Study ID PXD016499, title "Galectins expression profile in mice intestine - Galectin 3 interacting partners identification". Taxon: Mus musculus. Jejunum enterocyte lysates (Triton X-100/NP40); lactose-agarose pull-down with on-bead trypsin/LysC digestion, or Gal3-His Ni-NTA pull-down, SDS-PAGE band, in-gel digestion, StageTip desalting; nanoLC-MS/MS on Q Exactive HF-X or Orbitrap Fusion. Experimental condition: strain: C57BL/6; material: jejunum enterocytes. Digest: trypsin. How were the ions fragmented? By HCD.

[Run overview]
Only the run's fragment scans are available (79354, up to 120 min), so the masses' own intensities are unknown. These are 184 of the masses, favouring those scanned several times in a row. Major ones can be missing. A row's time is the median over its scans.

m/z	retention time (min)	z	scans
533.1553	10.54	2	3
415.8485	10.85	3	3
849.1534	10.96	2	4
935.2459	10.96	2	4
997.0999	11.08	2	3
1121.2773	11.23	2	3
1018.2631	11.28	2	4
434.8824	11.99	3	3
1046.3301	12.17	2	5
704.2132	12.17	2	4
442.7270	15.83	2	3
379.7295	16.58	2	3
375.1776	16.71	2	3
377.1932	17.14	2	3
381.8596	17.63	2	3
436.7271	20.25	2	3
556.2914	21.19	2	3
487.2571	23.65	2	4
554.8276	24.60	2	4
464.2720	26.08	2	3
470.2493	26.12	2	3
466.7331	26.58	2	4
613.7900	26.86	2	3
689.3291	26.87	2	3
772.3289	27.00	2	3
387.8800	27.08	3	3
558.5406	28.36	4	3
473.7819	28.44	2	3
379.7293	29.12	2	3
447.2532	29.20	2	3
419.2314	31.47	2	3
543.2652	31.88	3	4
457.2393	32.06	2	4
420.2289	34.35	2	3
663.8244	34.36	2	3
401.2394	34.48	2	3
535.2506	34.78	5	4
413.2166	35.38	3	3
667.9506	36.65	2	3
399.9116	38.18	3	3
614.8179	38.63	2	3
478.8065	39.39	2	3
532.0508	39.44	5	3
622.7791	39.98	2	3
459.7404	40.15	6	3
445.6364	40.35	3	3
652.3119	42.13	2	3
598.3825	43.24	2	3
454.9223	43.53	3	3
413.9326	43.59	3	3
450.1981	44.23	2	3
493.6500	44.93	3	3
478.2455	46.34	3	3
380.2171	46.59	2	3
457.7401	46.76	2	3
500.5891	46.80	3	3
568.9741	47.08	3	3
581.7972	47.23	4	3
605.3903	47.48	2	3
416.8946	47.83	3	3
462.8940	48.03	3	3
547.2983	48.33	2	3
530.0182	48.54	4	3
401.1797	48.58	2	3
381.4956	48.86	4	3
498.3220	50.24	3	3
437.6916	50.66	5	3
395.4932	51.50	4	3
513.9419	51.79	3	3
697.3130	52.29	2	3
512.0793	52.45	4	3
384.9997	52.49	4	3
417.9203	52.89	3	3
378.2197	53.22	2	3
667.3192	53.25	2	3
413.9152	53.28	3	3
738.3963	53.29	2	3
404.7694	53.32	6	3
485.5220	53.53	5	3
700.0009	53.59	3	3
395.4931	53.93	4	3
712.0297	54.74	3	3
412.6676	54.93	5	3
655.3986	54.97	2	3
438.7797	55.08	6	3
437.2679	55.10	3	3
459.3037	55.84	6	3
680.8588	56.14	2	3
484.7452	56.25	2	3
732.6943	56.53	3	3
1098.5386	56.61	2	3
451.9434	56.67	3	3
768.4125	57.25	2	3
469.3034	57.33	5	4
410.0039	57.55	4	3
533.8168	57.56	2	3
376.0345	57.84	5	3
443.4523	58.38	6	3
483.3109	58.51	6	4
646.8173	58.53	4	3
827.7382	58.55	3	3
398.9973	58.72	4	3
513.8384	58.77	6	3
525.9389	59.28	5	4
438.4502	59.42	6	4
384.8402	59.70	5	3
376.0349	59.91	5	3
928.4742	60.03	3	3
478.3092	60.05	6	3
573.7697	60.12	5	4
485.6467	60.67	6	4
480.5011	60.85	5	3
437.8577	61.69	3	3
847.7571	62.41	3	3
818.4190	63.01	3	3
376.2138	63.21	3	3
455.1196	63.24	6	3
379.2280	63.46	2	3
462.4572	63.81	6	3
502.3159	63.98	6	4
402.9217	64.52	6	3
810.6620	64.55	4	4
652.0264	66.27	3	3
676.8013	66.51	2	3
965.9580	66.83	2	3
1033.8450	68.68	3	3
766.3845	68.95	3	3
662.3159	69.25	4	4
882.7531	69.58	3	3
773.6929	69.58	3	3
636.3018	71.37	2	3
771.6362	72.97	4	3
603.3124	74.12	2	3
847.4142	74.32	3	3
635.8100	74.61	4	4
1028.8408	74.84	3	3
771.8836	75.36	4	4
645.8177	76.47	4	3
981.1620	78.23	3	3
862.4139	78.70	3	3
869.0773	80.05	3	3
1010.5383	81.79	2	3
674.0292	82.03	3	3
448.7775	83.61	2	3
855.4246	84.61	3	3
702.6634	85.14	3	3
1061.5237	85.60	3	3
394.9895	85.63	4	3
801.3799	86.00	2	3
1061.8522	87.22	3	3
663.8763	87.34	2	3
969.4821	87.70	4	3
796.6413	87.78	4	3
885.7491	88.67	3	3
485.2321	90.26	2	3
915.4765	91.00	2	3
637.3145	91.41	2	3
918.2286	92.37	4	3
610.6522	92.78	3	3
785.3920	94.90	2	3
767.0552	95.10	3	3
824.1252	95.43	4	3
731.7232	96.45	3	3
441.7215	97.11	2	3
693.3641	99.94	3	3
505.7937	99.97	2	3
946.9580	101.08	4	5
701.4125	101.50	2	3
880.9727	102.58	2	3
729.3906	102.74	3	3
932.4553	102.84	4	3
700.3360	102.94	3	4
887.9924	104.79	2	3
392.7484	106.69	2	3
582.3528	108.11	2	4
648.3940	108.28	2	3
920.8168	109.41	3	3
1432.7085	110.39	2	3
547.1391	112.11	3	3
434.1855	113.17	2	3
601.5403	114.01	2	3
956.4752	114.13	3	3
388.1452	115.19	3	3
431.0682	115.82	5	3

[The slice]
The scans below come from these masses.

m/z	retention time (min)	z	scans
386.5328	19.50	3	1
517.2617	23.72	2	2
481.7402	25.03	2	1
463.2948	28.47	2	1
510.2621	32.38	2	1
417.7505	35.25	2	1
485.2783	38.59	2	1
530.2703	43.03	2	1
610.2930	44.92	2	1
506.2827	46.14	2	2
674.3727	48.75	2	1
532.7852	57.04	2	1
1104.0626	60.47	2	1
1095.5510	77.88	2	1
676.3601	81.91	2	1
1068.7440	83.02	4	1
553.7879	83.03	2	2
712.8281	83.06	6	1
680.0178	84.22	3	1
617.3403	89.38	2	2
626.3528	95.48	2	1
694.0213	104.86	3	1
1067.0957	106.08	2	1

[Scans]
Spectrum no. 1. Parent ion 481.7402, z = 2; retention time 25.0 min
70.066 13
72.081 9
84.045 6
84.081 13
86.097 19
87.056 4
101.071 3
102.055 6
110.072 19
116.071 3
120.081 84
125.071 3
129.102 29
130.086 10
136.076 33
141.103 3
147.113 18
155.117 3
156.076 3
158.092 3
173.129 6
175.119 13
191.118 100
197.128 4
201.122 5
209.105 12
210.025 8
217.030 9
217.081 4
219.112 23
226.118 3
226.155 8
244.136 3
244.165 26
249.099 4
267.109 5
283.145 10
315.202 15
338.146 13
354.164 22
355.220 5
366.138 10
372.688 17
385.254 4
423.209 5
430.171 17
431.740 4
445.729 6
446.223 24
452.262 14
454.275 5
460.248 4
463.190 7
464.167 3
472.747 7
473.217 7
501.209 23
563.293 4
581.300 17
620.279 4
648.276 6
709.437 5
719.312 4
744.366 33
Assignments: 70.066 (Imm-P), 84.045 (Imm-E-H2O), 84.081 (Imm-K-NH3), 102.055 (Imm-E), 110.072 (Imm-H), 120.081 (Imm-F), 129.102 (y1-H2O), 130.086 (y1-NH3), 136.076 (Imm-Y), 147.113 (y1), 191.118 (a2), 209.105 (internal HA), 219.112 (b2), 226.155 (y2-H2O), 244.165 (y2), 249.099 (internal EH-H2O), 267.109 (internal EH), 315.202 (y3), 338.146 (internal EHA), 372.688 (y6(2+)), 430.171 (internal YEH), 446.223 (y7(2+)), 452.262 (y4), 501.209 (internal YEHA), 563.293 (y5-H2O), 581.300 (y5), 620.279 (a5), 648.276 (b5), 719.312 (b6), 744.366 (y6)
Possible peptides:
1. AFYEHAPK - 99%

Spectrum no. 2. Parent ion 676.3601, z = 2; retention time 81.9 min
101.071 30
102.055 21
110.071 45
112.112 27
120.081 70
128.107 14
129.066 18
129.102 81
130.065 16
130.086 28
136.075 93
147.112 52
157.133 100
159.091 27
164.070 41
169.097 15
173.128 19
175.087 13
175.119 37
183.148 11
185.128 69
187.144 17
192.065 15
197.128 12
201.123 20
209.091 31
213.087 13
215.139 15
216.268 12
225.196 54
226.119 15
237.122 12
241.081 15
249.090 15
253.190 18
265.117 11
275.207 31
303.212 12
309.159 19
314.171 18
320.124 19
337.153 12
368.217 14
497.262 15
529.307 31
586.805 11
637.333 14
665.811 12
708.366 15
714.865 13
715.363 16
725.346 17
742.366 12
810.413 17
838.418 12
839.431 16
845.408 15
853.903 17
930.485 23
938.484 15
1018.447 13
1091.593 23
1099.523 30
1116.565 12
Assignments: 102.055 (Imm-E), 110.071 (Imm-H), 112.112 (a1), 129.102 (y1-H2O), 130.086 (y1-NH3), 147.112 (y1), 225.196 (a2), 253.190 (b2), 368.217 (b3), 497.262 (b4), 725.346 (y6-NH3), 742.366 (y6), 1099.523 (y9)
Possible peptides:
1. (+26.02)-ILDEIEEHSIK - 40%

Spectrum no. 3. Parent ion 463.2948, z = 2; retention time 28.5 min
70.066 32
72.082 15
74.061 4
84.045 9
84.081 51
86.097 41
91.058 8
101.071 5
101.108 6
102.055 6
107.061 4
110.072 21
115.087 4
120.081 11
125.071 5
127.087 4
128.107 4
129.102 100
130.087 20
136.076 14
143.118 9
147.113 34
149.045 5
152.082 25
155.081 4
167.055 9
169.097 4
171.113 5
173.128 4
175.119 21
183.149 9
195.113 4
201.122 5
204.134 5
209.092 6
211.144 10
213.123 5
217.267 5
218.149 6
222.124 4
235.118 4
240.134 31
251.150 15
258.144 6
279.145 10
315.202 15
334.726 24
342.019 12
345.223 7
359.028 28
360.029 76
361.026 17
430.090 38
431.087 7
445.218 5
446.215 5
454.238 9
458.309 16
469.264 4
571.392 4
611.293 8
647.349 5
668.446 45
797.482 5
Assignments: 70.066 (Imm-P), 72.082 (Imm-V), 84.045 (Imm-E-H2O), 84.081 (Imm-K-NH3), 86.097 (Imm-L/I), 101.108 (a1), 102.055 (Imm-E), 175.119 (y1), 240.134 (b2-H2O), 258.144 (b2), 334.726 (y6(2+)), 345.223 (y3), 458.309 (y4), 571.392 (y5), 668.446 (y6), 797.482 (y7)
Possible peptides:
1. KEPLIVAR - 99%

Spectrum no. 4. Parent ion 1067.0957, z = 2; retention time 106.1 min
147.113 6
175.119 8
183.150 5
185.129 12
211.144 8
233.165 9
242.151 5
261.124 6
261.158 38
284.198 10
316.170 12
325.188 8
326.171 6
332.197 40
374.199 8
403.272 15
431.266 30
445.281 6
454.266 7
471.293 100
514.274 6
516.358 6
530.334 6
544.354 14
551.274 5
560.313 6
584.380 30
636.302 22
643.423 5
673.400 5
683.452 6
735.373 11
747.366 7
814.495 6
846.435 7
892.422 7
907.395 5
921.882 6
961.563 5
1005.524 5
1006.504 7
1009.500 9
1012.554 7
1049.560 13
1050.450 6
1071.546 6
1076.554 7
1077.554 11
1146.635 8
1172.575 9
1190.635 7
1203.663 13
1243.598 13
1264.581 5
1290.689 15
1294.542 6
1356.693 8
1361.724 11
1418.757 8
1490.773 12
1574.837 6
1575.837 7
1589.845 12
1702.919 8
Assignments: 147.113 (y1), 183.150 (internal LP-CO), 185.129 (internal LA), 211.144 (internal LP), 233.165 (a2), 261.158 (b2), 284.198 (internal LAV), 325.188 (internal PLN), 332.197 (b3), 403.272 (a4), 431.266 (b4), 454.266 (y4-NH3), 471.293 (y4), 516.358 (a5), 544.354 (b5), 584.380 (y5), 643.423 (b6), 683.452 (y6), 814.495 (y7), 961.563 (y8), 1146.635 (y11), 1203.663 (y12), 1290.689 (y13), 1361.724 (y14), 1490.773 (y15), 1589.845 (y16), 1702.919 (y17)
Possible peptides:
1. FLAVIVEASGGGAFMVLPLNK - 99%

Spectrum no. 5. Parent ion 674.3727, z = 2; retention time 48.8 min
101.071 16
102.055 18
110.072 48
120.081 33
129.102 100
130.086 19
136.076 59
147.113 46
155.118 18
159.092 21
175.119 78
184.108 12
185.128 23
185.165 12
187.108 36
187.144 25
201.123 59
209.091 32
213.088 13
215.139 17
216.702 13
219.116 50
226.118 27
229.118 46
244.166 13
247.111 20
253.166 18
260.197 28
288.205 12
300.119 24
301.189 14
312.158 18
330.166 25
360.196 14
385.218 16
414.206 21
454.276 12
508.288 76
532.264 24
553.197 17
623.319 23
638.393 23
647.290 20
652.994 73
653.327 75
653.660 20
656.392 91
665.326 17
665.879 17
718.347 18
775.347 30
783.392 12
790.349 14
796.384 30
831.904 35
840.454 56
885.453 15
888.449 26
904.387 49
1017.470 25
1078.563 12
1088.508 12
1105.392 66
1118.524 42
Assignments: 136.076 (Imm-Y), 175.119 (y1), 253.166 (b2-NH3), 385.218 (b3), 508.288 (y4), 623.319 (y5), 840.454 (b8), 1078.563 (y10)
Possible peptides:
1. LRDVAAVN(+0.98)GLYR - 75%

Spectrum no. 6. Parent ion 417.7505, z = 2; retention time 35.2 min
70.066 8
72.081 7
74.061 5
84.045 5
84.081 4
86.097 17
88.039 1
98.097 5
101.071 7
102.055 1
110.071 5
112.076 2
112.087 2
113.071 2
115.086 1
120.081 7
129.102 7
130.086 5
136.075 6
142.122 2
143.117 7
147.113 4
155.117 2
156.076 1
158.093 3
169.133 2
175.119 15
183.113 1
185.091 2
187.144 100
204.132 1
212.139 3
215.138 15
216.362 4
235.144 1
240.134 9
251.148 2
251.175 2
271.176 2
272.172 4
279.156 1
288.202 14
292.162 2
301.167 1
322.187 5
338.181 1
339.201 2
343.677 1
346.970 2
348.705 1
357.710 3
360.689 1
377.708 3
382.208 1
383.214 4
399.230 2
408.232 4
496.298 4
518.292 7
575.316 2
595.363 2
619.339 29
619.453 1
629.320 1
Assignments: 72.081 (Imm-V), 86.097 (Imm-L/I), 98.097 (a1), 110.071 (Imm-H), 112.087 (Imm-R-NH3), 158.093 (y1-NH3), 175.119 (y1), 212.139 (a2), 240.134 (b2), 322.187 (internal IHA), 339.201 (b3), 383.214 (y3), 496.298 (y4), 595.363 (y5)
Possible peptides:
1. (+26.02)-VNVIHAR - 45%

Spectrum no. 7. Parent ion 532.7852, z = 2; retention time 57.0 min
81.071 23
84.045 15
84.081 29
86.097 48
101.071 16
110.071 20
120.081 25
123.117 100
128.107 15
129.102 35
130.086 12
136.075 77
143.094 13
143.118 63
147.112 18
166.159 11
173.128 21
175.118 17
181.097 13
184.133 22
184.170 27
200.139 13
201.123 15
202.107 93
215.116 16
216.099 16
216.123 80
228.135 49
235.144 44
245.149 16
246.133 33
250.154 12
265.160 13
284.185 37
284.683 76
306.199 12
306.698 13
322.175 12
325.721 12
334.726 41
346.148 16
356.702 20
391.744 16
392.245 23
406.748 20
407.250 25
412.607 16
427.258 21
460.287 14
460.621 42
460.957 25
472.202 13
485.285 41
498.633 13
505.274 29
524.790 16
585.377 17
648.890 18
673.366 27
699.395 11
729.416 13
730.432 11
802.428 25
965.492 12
Assignments: 84.045 (Imm-E-H2O), 84.081 (Imm-K-NH3), 86.097 (Imm-L/I), 129.102 (y1-H2O), 130.086 (y1-NH3), 136.075 (Imm-Y), 147.112 (y1), 200.139 (y2-H2O), 201.123 (y2-NH3), 235.144 (a2), 802.428 (y7), 965.492 (y8)
Possible peptides:
1. VYDLNEIAK - 90%

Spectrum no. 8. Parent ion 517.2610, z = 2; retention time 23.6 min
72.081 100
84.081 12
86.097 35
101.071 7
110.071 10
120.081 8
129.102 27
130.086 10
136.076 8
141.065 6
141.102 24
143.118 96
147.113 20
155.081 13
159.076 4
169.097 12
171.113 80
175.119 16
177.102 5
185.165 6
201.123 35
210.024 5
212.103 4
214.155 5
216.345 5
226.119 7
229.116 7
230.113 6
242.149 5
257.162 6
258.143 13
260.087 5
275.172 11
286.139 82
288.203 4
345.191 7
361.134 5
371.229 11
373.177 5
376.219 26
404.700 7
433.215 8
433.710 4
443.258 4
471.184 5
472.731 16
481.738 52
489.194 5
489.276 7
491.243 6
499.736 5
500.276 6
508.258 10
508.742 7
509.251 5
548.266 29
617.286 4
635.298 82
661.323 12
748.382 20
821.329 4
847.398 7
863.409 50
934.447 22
Assignments: 72.081 (Imm-V), 84.081 (Imm-K-NH3), 86.097 (Imm-L/I), 101.071 (Imm-Q), 129.102 (y1-H2O), 130.086 (y1-NH3), 143.118 (a2), 147.113 (y1), 171.113 (b2), 201.123 (internal IS), 212.103 (internal TQ-H2O), 229.116 (internal DI), 230.113 (internal TQ), 257.162 (y2-H2O), 258.143 (a3), 260.087 (internal SGD), 275.172 (y2), 286.139 (b3), 361.134 (internal SGDT), 376.219 (y3), 491.243 (y4), 508.258 (precursor-H2O(2+)), 548.266 (y5), 617.286 (y6-H2O), 635.298 (y6), 748.382 (y7), 863.409 (y8), 934.447 (y9)
Possible peptides:
1. VADISGDTQK - 99%

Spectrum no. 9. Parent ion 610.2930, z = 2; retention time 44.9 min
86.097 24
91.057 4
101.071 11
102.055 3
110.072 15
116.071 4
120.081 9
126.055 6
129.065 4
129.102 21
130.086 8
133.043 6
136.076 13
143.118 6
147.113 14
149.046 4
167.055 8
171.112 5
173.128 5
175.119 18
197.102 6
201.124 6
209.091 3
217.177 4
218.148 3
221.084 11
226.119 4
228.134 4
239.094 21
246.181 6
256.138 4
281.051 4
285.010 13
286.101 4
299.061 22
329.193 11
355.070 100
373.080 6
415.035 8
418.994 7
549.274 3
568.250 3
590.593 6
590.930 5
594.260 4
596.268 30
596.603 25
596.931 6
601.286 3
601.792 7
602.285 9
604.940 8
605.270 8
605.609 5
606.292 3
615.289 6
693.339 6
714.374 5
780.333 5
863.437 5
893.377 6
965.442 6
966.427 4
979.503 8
Assignments: 86.097 (Imm-L/I), 102.055 (Imm-E), 129.065 (a1), 133.043 (Imm-C(cam)), 175.119 (y1), 286.101 (b2), 329.193 (y3-H2O), 594.260 (y5), 601.286 (precursor-H2O(2+)), 693.339 (y6), 863.437 (y8)
Possible peptides:
1. (+42.01)-NEAGIVSC(+57.02)TAR - 35%

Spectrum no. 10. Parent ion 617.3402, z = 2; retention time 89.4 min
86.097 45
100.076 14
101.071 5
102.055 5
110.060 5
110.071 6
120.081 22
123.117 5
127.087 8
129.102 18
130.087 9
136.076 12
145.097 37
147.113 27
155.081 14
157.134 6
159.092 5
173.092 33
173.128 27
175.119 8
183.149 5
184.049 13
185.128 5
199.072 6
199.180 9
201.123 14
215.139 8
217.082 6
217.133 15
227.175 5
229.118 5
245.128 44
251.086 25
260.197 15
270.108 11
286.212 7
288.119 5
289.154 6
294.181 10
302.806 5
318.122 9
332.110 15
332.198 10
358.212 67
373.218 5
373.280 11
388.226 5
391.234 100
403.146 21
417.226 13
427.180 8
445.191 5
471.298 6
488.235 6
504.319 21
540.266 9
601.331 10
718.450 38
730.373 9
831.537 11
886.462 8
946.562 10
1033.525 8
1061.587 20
Assignments: 86.097 (Imm-L/I), 120.081 (Imm-F), 129.102 (y1-H2O), 130.087 (y1-NH3), 145.097 (a2), 147.113 (y1), 155.081 (b2-H2O), 173.092 (b2), 199.072 (internal TD-H2O), 199.180 (internal LL-CO), 201.123 (internal DI-CO), 215.139 (internal IT), 217.082 (internal TD), 217.133 (internal PF-CO), 227.175 (internal LL), 229.118 (internal DI), 245.128 (internal PF), 270.108 (b3-H2O), 288.119 (b3), 294.181 (y2), 332.110 (internal TDD), 358.212 (internal LPF), 391.234 (y3), 403.146 (b4), 445.191 (internal TDDI), 471.298 (internal LLPF), 504.319 (y4), 718.450 (y6), 831.537 (y7), 946.562 (y8), 1061.587 (y9)
Possible peptides:
1. ATDDITLLPFK - 99%

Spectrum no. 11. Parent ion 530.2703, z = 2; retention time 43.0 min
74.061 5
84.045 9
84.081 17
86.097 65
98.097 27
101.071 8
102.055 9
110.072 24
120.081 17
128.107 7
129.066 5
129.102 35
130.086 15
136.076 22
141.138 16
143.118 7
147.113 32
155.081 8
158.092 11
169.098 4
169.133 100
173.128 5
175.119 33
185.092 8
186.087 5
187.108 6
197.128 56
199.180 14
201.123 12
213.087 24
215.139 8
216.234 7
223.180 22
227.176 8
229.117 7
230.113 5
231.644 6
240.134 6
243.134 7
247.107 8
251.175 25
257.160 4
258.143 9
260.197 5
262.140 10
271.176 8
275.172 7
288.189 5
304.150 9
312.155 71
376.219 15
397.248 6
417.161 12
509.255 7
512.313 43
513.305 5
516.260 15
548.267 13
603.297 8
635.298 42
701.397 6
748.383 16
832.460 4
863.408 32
Relative to scan 8, the neutral mass is about 26.02 Da heavier. Shared peaks include that scan's y1, y2, y3, y5, y6, y7 and y8. Shifted by that mass: that scan's b2 to 197.128, b3 to 312.155.
Assignments: 74.061 (Imm-T), 84.045 (Imm-Q-NH3), 84.081 (Imm-K-NH3), 86.097 (Imm-L/I), 98.097 (a1), 101.071 (Imm-Q), 129.102 (y1-H2O), 130.086 (y1-NH3), 147.113 (y1), 169.133 (a2), 173.128 (internal IS-CO), 197.128 (b2), 201.123 (internal IS), 229.117 (internal DI), 230.113 (internal TQ), 257.160 (y2-H2O), 258.143 (y2-NH3), 275.172 (y2), 312.155 (b3), 376.219 (y3), 548.267 (y5), 635.298 (y6), 748.383 (y7), 863.408 (y8)
Possible peptides:
1. (+26.02)-VADISGDTQK - 85%

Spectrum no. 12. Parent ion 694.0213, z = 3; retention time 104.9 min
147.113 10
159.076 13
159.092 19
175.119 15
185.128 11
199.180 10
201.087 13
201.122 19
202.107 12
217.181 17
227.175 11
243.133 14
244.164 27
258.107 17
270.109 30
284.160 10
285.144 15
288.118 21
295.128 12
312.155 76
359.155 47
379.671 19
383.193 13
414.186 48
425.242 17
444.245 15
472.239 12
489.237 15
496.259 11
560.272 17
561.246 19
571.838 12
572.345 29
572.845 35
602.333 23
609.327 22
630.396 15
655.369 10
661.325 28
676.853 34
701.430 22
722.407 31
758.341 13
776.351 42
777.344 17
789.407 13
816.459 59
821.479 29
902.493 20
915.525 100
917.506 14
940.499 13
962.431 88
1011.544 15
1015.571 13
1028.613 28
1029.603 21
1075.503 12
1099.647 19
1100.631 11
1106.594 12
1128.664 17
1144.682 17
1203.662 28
Assignments: 147.113 (y1), 244.164 (y2), 270.109 (internal PGD), 285.144 (b2), 383.193 (internal PGDI), 414.186 (b3), 561.246 (b4), 602.333 (y11(2+)), 609.327 (y5), 722.407 (y6), 758.341 (b6-H2O), 776.351 (b6), 821.479 (y7), 1106.594 (y10), 1203.662 (y11)
Possible peptides:
1. (+42.01)-IEEFQSTPGDIVITTYPK - 90%

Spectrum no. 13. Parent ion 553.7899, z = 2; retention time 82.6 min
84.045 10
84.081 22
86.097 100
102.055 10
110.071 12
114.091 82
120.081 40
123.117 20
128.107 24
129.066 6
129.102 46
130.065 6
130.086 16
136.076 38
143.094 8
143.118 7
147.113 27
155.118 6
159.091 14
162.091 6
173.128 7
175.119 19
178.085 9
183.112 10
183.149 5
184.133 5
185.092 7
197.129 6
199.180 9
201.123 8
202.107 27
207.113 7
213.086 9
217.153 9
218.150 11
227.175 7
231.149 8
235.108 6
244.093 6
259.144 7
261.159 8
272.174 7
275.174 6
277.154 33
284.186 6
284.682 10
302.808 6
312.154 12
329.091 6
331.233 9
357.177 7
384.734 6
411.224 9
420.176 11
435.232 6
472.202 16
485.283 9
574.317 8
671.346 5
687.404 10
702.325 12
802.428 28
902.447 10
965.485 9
Compared with scan 7, the neutral mass is about 42.01 Da heavier. The peaks in common include scan 7's y1, y7 and y8.
Assignments: 84.045 (Imm-E-H2O), 84.081 (Imm-K-NH3), 86.097 (Imm-L/I), 102.055 (Imm-E), 114.091 (a1), 129.102 (y1-H2O), 130.086 (y1-NH3), 136.076 (Imm-Y), 147.113 (y1), 201.123 (y2-NH3), 218.150 (y2), 244.093 (internal NE), 277.154 (a2), 331.233 (y3), 357.177 (internal LNE), 420.176 (b3), 472.202 (internal DLNE), 574.317 (y5), 687.404 (y6), 802.428 (y7), 965.485 (y8)
Possible peptides:
1. (+42.01)-VYDLNEIAK - 85%

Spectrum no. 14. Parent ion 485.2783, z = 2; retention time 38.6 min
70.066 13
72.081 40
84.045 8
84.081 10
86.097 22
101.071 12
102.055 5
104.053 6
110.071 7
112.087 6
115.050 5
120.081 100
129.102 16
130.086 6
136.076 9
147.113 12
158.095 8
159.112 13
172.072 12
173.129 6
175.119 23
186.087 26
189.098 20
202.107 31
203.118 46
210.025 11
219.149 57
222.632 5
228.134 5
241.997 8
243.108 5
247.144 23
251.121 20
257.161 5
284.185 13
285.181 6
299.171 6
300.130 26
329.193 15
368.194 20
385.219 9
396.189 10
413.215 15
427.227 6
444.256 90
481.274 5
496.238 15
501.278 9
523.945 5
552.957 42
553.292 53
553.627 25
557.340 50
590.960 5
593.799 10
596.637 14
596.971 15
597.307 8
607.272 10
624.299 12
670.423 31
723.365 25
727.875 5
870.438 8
Assignments: 70.066 (Imm-P), 84.045 (Imm-Q-NH3), 86.097 (Imm-L/I), 101.071 (Imm-Q), 112.087 (Imm-R-NH3), 115.050 (b2), 158.095 (y1-NH3), 172.072 (b3), 175.119 (y1), 243.108 (internal GGQ), 299.171 (internal GQI), 300.130 (b4), 329.193 (y3-H2O), 385.219 (a5), 396.189 (b5-NH3), 413.215 (b5), 427.227 (y4-NH3), 444.256 (y4), 557.340 (y5), 670.423 (y6)
Possible peptides:
1. GGGQIIPTAR - 99%

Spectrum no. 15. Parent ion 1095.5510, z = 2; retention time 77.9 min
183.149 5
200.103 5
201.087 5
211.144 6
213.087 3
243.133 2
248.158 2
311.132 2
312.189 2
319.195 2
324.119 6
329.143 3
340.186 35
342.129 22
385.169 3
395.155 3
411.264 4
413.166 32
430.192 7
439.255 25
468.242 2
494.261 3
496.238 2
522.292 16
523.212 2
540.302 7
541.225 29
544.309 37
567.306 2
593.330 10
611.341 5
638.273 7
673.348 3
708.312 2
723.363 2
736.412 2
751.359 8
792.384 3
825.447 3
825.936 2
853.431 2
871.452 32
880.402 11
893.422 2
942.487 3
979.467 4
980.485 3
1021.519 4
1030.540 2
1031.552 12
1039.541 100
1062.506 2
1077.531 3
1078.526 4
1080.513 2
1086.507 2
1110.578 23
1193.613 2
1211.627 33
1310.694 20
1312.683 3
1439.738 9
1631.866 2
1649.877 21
Assignments: 183.149 (internal PL-CO), 200.103 (internal AQ), 201.087 (internal EA), 211.144 (internal PL), 213.087 (b2), 243.133 (internal LE), 248.158 (y2), 319.195 (y3), 324.119 (b3-H2O), 329.143 (internal EAQ), 340.186 (internal PLE), 342.129 (b3), 385.169 (a4), 395.155 (b4-H2O), 413.166 (b4), 430.192 (internal TEAQ), 439.255 (internal PLEV), 468.242 (internal QPLE), 496.238 (internal PAPTE), 523.212 (b5-H2O), 540.302 (internal PLEVT), 541.225 (b5), 544.309 (y5), 611.341 (internal PLEVTA), 638.273 (b6), 673.348 (y6), 723.363 (a7), 751.359 (b7), 825.447 (y16(2+)), 853.431 (y8-H2O), 871.452 (y8), 880.402 (b8), 942.487 (y9), 979.467 (b9), 1021.519 (y10-H2O), 1039.541 (y10), 1062.506 (b10-H2O), 1080.513 (b10), 1110.578 (y11), 1193.613 (y12-H2O), 1211.627 (y12), 1310.694 (y13), 1439.738 (y14), 1631.866 (y16-H2O), 1649.877 (y16)
Possible peptides:
1. (-17.03)-QTEAQPLEVTAPAPTEPQATK - 99%

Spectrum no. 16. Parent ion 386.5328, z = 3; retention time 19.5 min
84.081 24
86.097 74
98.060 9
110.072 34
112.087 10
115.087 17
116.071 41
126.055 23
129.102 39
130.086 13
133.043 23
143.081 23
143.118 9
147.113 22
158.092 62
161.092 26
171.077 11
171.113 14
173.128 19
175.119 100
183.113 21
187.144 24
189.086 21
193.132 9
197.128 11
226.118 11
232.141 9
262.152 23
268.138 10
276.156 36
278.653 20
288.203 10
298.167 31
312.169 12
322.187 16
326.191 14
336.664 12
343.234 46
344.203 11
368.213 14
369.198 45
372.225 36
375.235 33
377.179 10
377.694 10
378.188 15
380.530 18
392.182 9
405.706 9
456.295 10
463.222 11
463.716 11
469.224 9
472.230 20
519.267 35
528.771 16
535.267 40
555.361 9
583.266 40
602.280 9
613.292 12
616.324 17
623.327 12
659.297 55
Assignments: 86.097 (Imm-L/I), 110.072 (Imm-H), 112.087 (Imm-R-NH3), 133.043 (Imm-C(cam)), 158.092 (y1-NH3), 175.119 (y1), 187.144 (a2), 197.128 (b2-H2O), 262.152 (y2), 268.138 (y4(2+)), 312.169 (b5(2+)), 336.664 (y5(2+)), 375.235 (y3), 380.530 (precursor-H2O(3+)), 392.182 (b6(2+)), 463.222 (y7-H2O(2+)), 463.716 (y7-NH3(2+)), 472.230 (y7(2+)), 528.771 (y8(2+)), 535.267 (y4), 623.327 (b5)
Possible peptides:
1. TLRDHC(+57.02)LSR - 99%

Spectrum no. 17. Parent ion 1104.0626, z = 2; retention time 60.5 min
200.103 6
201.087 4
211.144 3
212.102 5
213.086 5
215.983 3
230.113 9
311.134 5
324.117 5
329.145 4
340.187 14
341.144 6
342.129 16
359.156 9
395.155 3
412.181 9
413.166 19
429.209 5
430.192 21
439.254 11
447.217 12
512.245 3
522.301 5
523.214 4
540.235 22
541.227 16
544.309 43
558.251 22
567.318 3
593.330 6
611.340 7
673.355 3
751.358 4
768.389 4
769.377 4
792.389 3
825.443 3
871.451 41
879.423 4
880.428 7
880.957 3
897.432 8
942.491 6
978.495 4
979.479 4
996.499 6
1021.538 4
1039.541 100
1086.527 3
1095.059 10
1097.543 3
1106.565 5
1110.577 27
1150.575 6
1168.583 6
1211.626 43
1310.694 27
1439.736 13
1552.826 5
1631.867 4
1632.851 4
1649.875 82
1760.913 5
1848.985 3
Compared with scan 15, the neutral mass is about 17.02 Da heavier. The peaks in common include scan 15's y9, y10, y11, y12, y13, y14, y16 and y16(2+). Moved by the same mass: scan 15's b2 to 230.113, b3 to 359.156, b4 to 430.192, b5 to 558.251, b7 to 768.389.
Assignments: 200.103 (internal AQ), 201.087 (internal EA), 211.144 (internal PL), 212.102 (b2-H2O), 213.086 (b2-NH3), 230.113 (b2), 311.134 (internal EAQ-H2O), 329.145 (internal EAQ), 340.187 (internal PLE), 341.144 (b3-H2O), 342.129 (b3-NH3), 359.156 (b3), 412.181 (b4-H2O), 413.166 (b4-NH3), 430.192 (b4), 439.254 (internal PLEV), 541.227 (b5-NH3), 544.309 (y5), 558.251 (b5), 611.340 (internal PLEVTA), 673.355 (y6), 751.358 (b7-NH3), 768.389 (b7), 825.443 (y16(2+)), 871.451 (y8), 879.423 (b8-H2O), 880.957 (y17-NH3(2+)), 897.432 (b8), 942.491 (y9), 978.495 (b9-H2O), 979.479 (b9-NH3), 996.499 (b9), 1021.538 (y10-H2O), 1039.541 (y10), 1095.059 (precursor-H2O(2+)), 1097.543 (b10), 1110.577 (y11), 1150.575 (b11-H2O), 1168.583 (b11), 1211.626 (y12), 1310.694 (y13), 1439.736 (y14), 1552.826 (y15), 1631.867 (y16-H2O), 1632.851 (y16-NH3), 1649.875 (y16), 1760.913 (y17-NH3)
Possible peptides:
1. QTEAQPLEVTAPAPTEPQATK - 99%

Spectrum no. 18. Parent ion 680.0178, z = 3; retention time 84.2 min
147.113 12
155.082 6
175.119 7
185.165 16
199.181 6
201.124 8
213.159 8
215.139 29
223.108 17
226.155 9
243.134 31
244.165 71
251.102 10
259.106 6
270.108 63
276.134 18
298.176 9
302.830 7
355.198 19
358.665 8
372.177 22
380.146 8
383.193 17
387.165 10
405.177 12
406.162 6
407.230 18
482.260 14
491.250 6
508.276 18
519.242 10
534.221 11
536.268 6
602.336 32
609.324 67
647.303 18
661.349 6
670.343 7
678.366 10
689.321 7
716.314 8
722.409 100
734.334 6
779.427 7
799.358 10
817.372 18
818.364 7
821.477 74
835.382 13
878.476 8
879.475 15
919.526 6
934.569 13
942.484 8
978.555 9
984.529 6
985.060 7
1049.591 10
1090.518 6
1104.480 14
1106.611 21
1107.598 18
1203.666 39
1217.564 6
Against scan 12, the neutral mass is about 42.01 Da lighter. Shared peaks include scan 12's y1, y2, y5, y6, y7, y10, y11 and y11(2+). Moved by the same mass: scan 12's b2 to 243.134, b3 to 372.177, b4 to 519.242, b6 to 734.334.
Assignments: 147.113 (y1), 155.082 (internal PG), 185.165 (internal IV-CO), 213.159 (internal IV), 215.139 (a2), 226.155 (y2-H2O), 243.134 (b2), 244.165 (y2), 270.108 (internal PGD), 276.134 (internal FQ), 372.177 (b3), 383.193 (internal PGDI), 387.165 (internal EFQ-H2O), 405.177 (internal EFQ), 406.162 (internal EEF), 407.230 (y3), 482.260 (internal PGDIV), 491.250 (y4-NH3), 508.276 (y4), 519.242 (b4), 534.221 (internal EEFQ), 602.336 (y11(2+)), 609.324 (y5), 647.303 (b5), 722.409 (y6), 734.334 (b6), 817.372 (b7-H2O), 818.364 (b7-NH3), 821.477 (y7), 835.382 (b7), 934.569 (y8), 1049.591 (y9), 1104.480 (b10), 1106.611 (y10), 1203.666 (y11), 1217.564 (b11)
Possible peptides:
1. IEEFQSTPGDIVITTYPK - 99%

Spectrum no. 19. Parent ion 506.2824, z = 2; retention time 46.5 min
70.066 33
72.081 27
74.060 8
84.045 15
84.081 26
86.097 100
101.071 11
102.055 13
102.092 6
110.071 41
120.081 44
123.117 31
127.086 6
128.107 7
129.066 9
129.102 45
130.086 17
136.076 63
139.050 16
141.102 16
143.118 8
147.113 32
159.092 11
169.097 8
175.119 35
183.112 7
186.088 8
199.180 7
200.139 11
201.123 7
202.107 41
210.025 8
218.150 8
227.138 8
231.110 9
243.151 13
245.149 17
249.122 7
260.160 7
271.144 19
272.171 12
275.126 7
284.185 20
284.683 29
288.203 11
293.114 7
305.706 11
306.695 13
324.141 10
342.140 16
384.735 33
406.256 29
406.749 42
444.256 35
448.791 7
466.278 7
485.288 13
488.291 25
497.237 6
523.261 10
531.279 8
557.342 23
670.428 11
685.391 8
Assignments: 70.066 (Imm-P), 74.060 (Imm-T), 84.045 (Imm-Q-NH3), 86.097 (Imm-L/I), 101.071 (Imm-Q), 129.066 (a2), 139.050 (b2-H2O), 175.119 (y1), 186.088 (a3), 342.140 (b4), 444.256 (y4), 557.342 (y5), 670.428 (y6)
Possible peptides:
1. (+42.01)-GGGQIIPTAR - 35%

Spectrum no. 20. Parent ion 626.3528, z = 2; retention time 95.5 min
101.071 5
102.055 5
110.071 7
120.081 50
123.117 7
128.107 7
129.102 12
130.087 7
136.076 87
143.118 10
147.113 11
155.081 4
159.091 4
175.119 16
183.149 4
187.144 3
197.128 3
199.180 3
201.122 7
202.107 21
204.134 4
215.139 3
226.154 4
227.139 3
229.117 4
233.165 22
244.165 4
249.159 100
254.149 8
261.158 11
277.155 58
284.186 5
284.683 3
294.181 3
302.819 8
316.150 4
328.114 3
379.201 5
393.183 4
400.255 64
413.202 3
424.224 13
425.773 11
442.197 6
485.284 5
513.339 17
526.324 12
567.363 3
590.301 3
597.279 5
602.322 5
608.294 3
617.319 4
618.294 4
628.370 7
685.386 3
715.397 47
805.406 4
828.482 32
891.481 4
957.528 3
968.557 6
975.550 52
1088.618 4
Assignments: 120.081 (Imm-F), 129.102 (y1-H2O), 130.087 (y1-NH3), 136.076 (Imm-Y), 147.113 (y1), 155.081 (internal PG), 201.122 (internal LS), 229.117 (internal DL), 233.165 (internal LF-CO), 249.159 (a2), 254.149 (internal PGV), 261.158 (internal LF), 277.155 (b2), 316.150 (internal LSD), 400.255 (y4), 413.202 (internal SDLP), 424.224 (b3), 513.339 (y5), 628.370 (y6), 715.397 (y7), 828.482 (y8), 975.550 (y9)
Possible peptides:
1. YLFLSDLPGVK - 99%

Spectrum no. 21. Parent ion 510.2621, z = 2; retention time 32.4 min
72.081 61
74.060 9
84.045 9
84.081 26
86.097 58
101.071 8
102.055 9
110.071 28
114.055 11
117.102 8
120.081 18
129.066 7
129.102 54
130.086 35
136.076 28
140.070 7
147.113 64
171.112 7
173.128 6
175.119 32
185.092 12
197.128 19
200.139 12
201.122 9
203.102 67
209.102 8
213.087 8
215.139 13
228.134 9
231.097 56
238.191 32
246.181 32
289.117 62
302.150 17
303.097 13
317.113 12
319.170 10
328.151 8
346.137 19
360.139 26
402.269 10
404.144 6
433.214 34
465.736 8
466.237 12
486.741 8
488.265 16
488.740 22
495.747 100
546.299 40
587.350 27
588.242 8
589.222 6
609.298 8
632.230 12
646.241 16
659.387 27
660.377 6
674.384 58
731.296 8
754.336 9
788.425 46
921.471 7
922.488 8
Assignments: 74.060 (a1), 84.045 (Imm-E-H2O), 86.097 (Imm-L/I), 102.055 (Imm-E), 175.119 (y1), 203.102 (a2), 213.087 (b2-H2O), 231.097 (b2), 319.170 (y3), 360.139 (b3), 433.214 (y4), 546.299 (y5), 659.387 (y6), 788.425 (y7)
Possible peptides:
1. TEELINSGR via the M+1 peak - 99%

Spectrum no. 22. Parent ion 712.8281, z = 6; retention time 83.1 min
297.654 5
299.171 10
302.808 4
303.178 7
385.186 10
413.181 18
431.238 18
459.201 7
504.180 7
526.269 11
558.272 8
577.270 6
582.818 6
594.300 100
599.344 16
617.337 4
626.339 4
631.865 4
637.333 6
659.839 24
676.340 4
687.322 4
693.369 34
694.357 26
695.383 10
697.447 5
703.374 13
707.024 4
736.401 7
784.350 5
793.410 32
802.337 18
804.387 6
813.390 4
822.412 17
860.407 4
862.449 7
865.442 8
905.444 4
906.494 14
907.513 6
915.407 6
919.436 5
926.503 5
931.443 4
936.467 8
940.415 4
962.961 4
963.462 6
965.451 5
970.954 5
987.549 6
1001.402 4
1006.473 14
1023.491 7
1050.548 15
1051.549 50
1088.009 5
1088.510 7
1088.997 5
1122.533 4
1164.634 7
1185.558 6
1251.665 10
Assignments: 297.654 (y4(2+)), 299.171 (b3), 303.178 (y2), 431.238 (y3), 459.201 (b4), 504.180 (internal C(+57.02)VED), 558.272 (b5), 577.270 (y4-NH3), 594.300 (y4), 676.340 (y5-NH3), 687.322 (b6), 693.369 (y5), 802.337 (b7), 804.387 (y6-H2O), 822.412 (y6), 860.407 (b22(3+)), 919.436 (y7-NH3), 936.467 (y7), 1006.473 (y8-NH3), 1023.491 (y8)
Possible peptides:
1. AQVC(+57.02)VEDISDILEDHAQHHFHPYIAYC(+57.02)SNEVYQQR - 90%

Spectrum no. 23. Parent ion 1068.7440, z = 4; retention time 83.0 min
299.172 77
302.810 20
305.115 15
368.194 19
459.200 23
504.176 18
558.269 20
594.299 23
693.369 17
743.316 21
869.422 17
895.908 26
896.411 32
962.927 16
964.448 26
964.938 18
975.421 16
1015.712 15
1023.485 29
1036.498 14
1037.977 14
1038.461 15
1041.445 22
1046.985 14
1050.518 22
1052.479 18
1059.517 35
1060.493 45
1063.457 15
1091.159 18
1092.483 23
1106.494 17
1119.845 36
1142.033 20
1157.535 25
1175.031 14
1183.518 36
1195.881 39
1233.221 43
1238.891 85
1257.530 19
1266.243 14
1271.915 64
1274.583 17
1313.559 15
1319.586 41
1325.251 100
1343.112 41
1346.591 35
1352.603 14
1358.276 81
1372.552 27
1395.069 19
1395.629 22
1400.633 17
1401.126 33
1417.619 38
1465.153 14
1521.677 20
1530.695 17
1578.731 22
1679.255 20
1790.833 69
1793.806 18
Same neutral mass as scan 22, at another charge and at about the same time. The peaks in common include that scan's b3, b4, b5, y4, y5 and y8.
Assignments: 299.172 (b3), 459.200 (b4), 504.176 (internal C(+57.02)VED), 558.269 (b5), 594.299 (y4), 693.369 (y5), 895.908 (y14(2+)), 896.411 (y14(2+) M+1), 964.448 (y15(2+)), 1023.485 (y8), 1037.977 (y16(2+)), 1052.479 (y25(3+)), 1106.494 (y17(2+)), 1119.845 (y27(3+)), 1157.535 (y28(3+)), 1175.031 (y18(2+)), 1183.518 (y9), 1195.881 (y29(3+)), 1238.891 (y30(3+)), 1271.915 (y31(3+)), 1274.583 (y20(2+)), 1325.251 (y32(3+)), 1343.112 (y21(2+)), 1346.591 (y10), 1358.276 (y33(3+)), 1400.633 (y22(2+)), 1401.126 (y22(2+) M+1), 1417.619 (y11), 1465.153 (y23(2+)), 1521.677 (y24(2+)), 1530.695 (y12), 1679.255 (y27(2+)), 1790.833 (y14)
Possible peptides:
1. AQVC(+57.02)VEDISDILEDHAQHHFHPYIAYC(+57.02)SNEVYQQR - 90%

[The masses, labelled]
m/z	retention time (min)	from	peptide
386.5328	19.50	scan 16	TLRDHC(+57.02)LSR
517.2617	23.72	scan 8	VADISGDTQK
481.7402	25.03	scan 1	AFYEHAPK
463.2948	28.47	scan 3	KEPLIVAR
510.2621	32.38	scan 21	TEELINSGR via the M+1 peak
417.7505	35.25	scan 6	(+26.02)-VNVIHAR (only a guess)
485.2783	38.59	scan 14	GGGQIIPTAR
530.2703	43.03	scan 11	(+26.02)-VADISGDTQK
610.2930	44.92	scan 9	(+42.01)-NEAGIVSC(+57.02)TAR (only a guess)
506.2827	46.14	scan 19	(+42.01)-GGGQIIPTAR (only a guess)
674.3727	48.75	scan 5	LRDVAAVN(+0.98)GLYR (uncertain)
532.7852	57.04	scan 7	VYDLNEIAK
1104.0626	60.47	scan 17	QTEAQPLEVTAPAPTEPQATK
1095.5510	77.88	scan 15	(-17.03)-QTEAQPLEVTAPAPTEPQATK
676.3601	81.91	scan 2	(+26.02)-ILDEIEEHSIK (only a guess)
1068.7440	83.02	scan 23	AQVC(+57.02)VEDISDILEDHAQHHFHPYIAYC(+57.02)SNEVYQQR
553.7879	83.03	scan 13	(+42.01)-VYDLNEIAK
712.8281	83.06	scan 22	AQVC(+57.02)VEDISDILEDHAQHHFHPYIAYC(+57.02)SNEVYQQR
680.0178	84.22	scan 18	IEEFQSTPGDIVITTYPK
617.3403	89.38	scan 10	ATDDITLLPFK
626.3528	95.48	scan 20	YLFLSDLPGVK
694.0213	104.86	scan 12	(+42.01)-IEEFQSTPGDIVITTYPK
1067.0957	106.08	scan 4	FLAVIVEASGGGAFMVLPLNK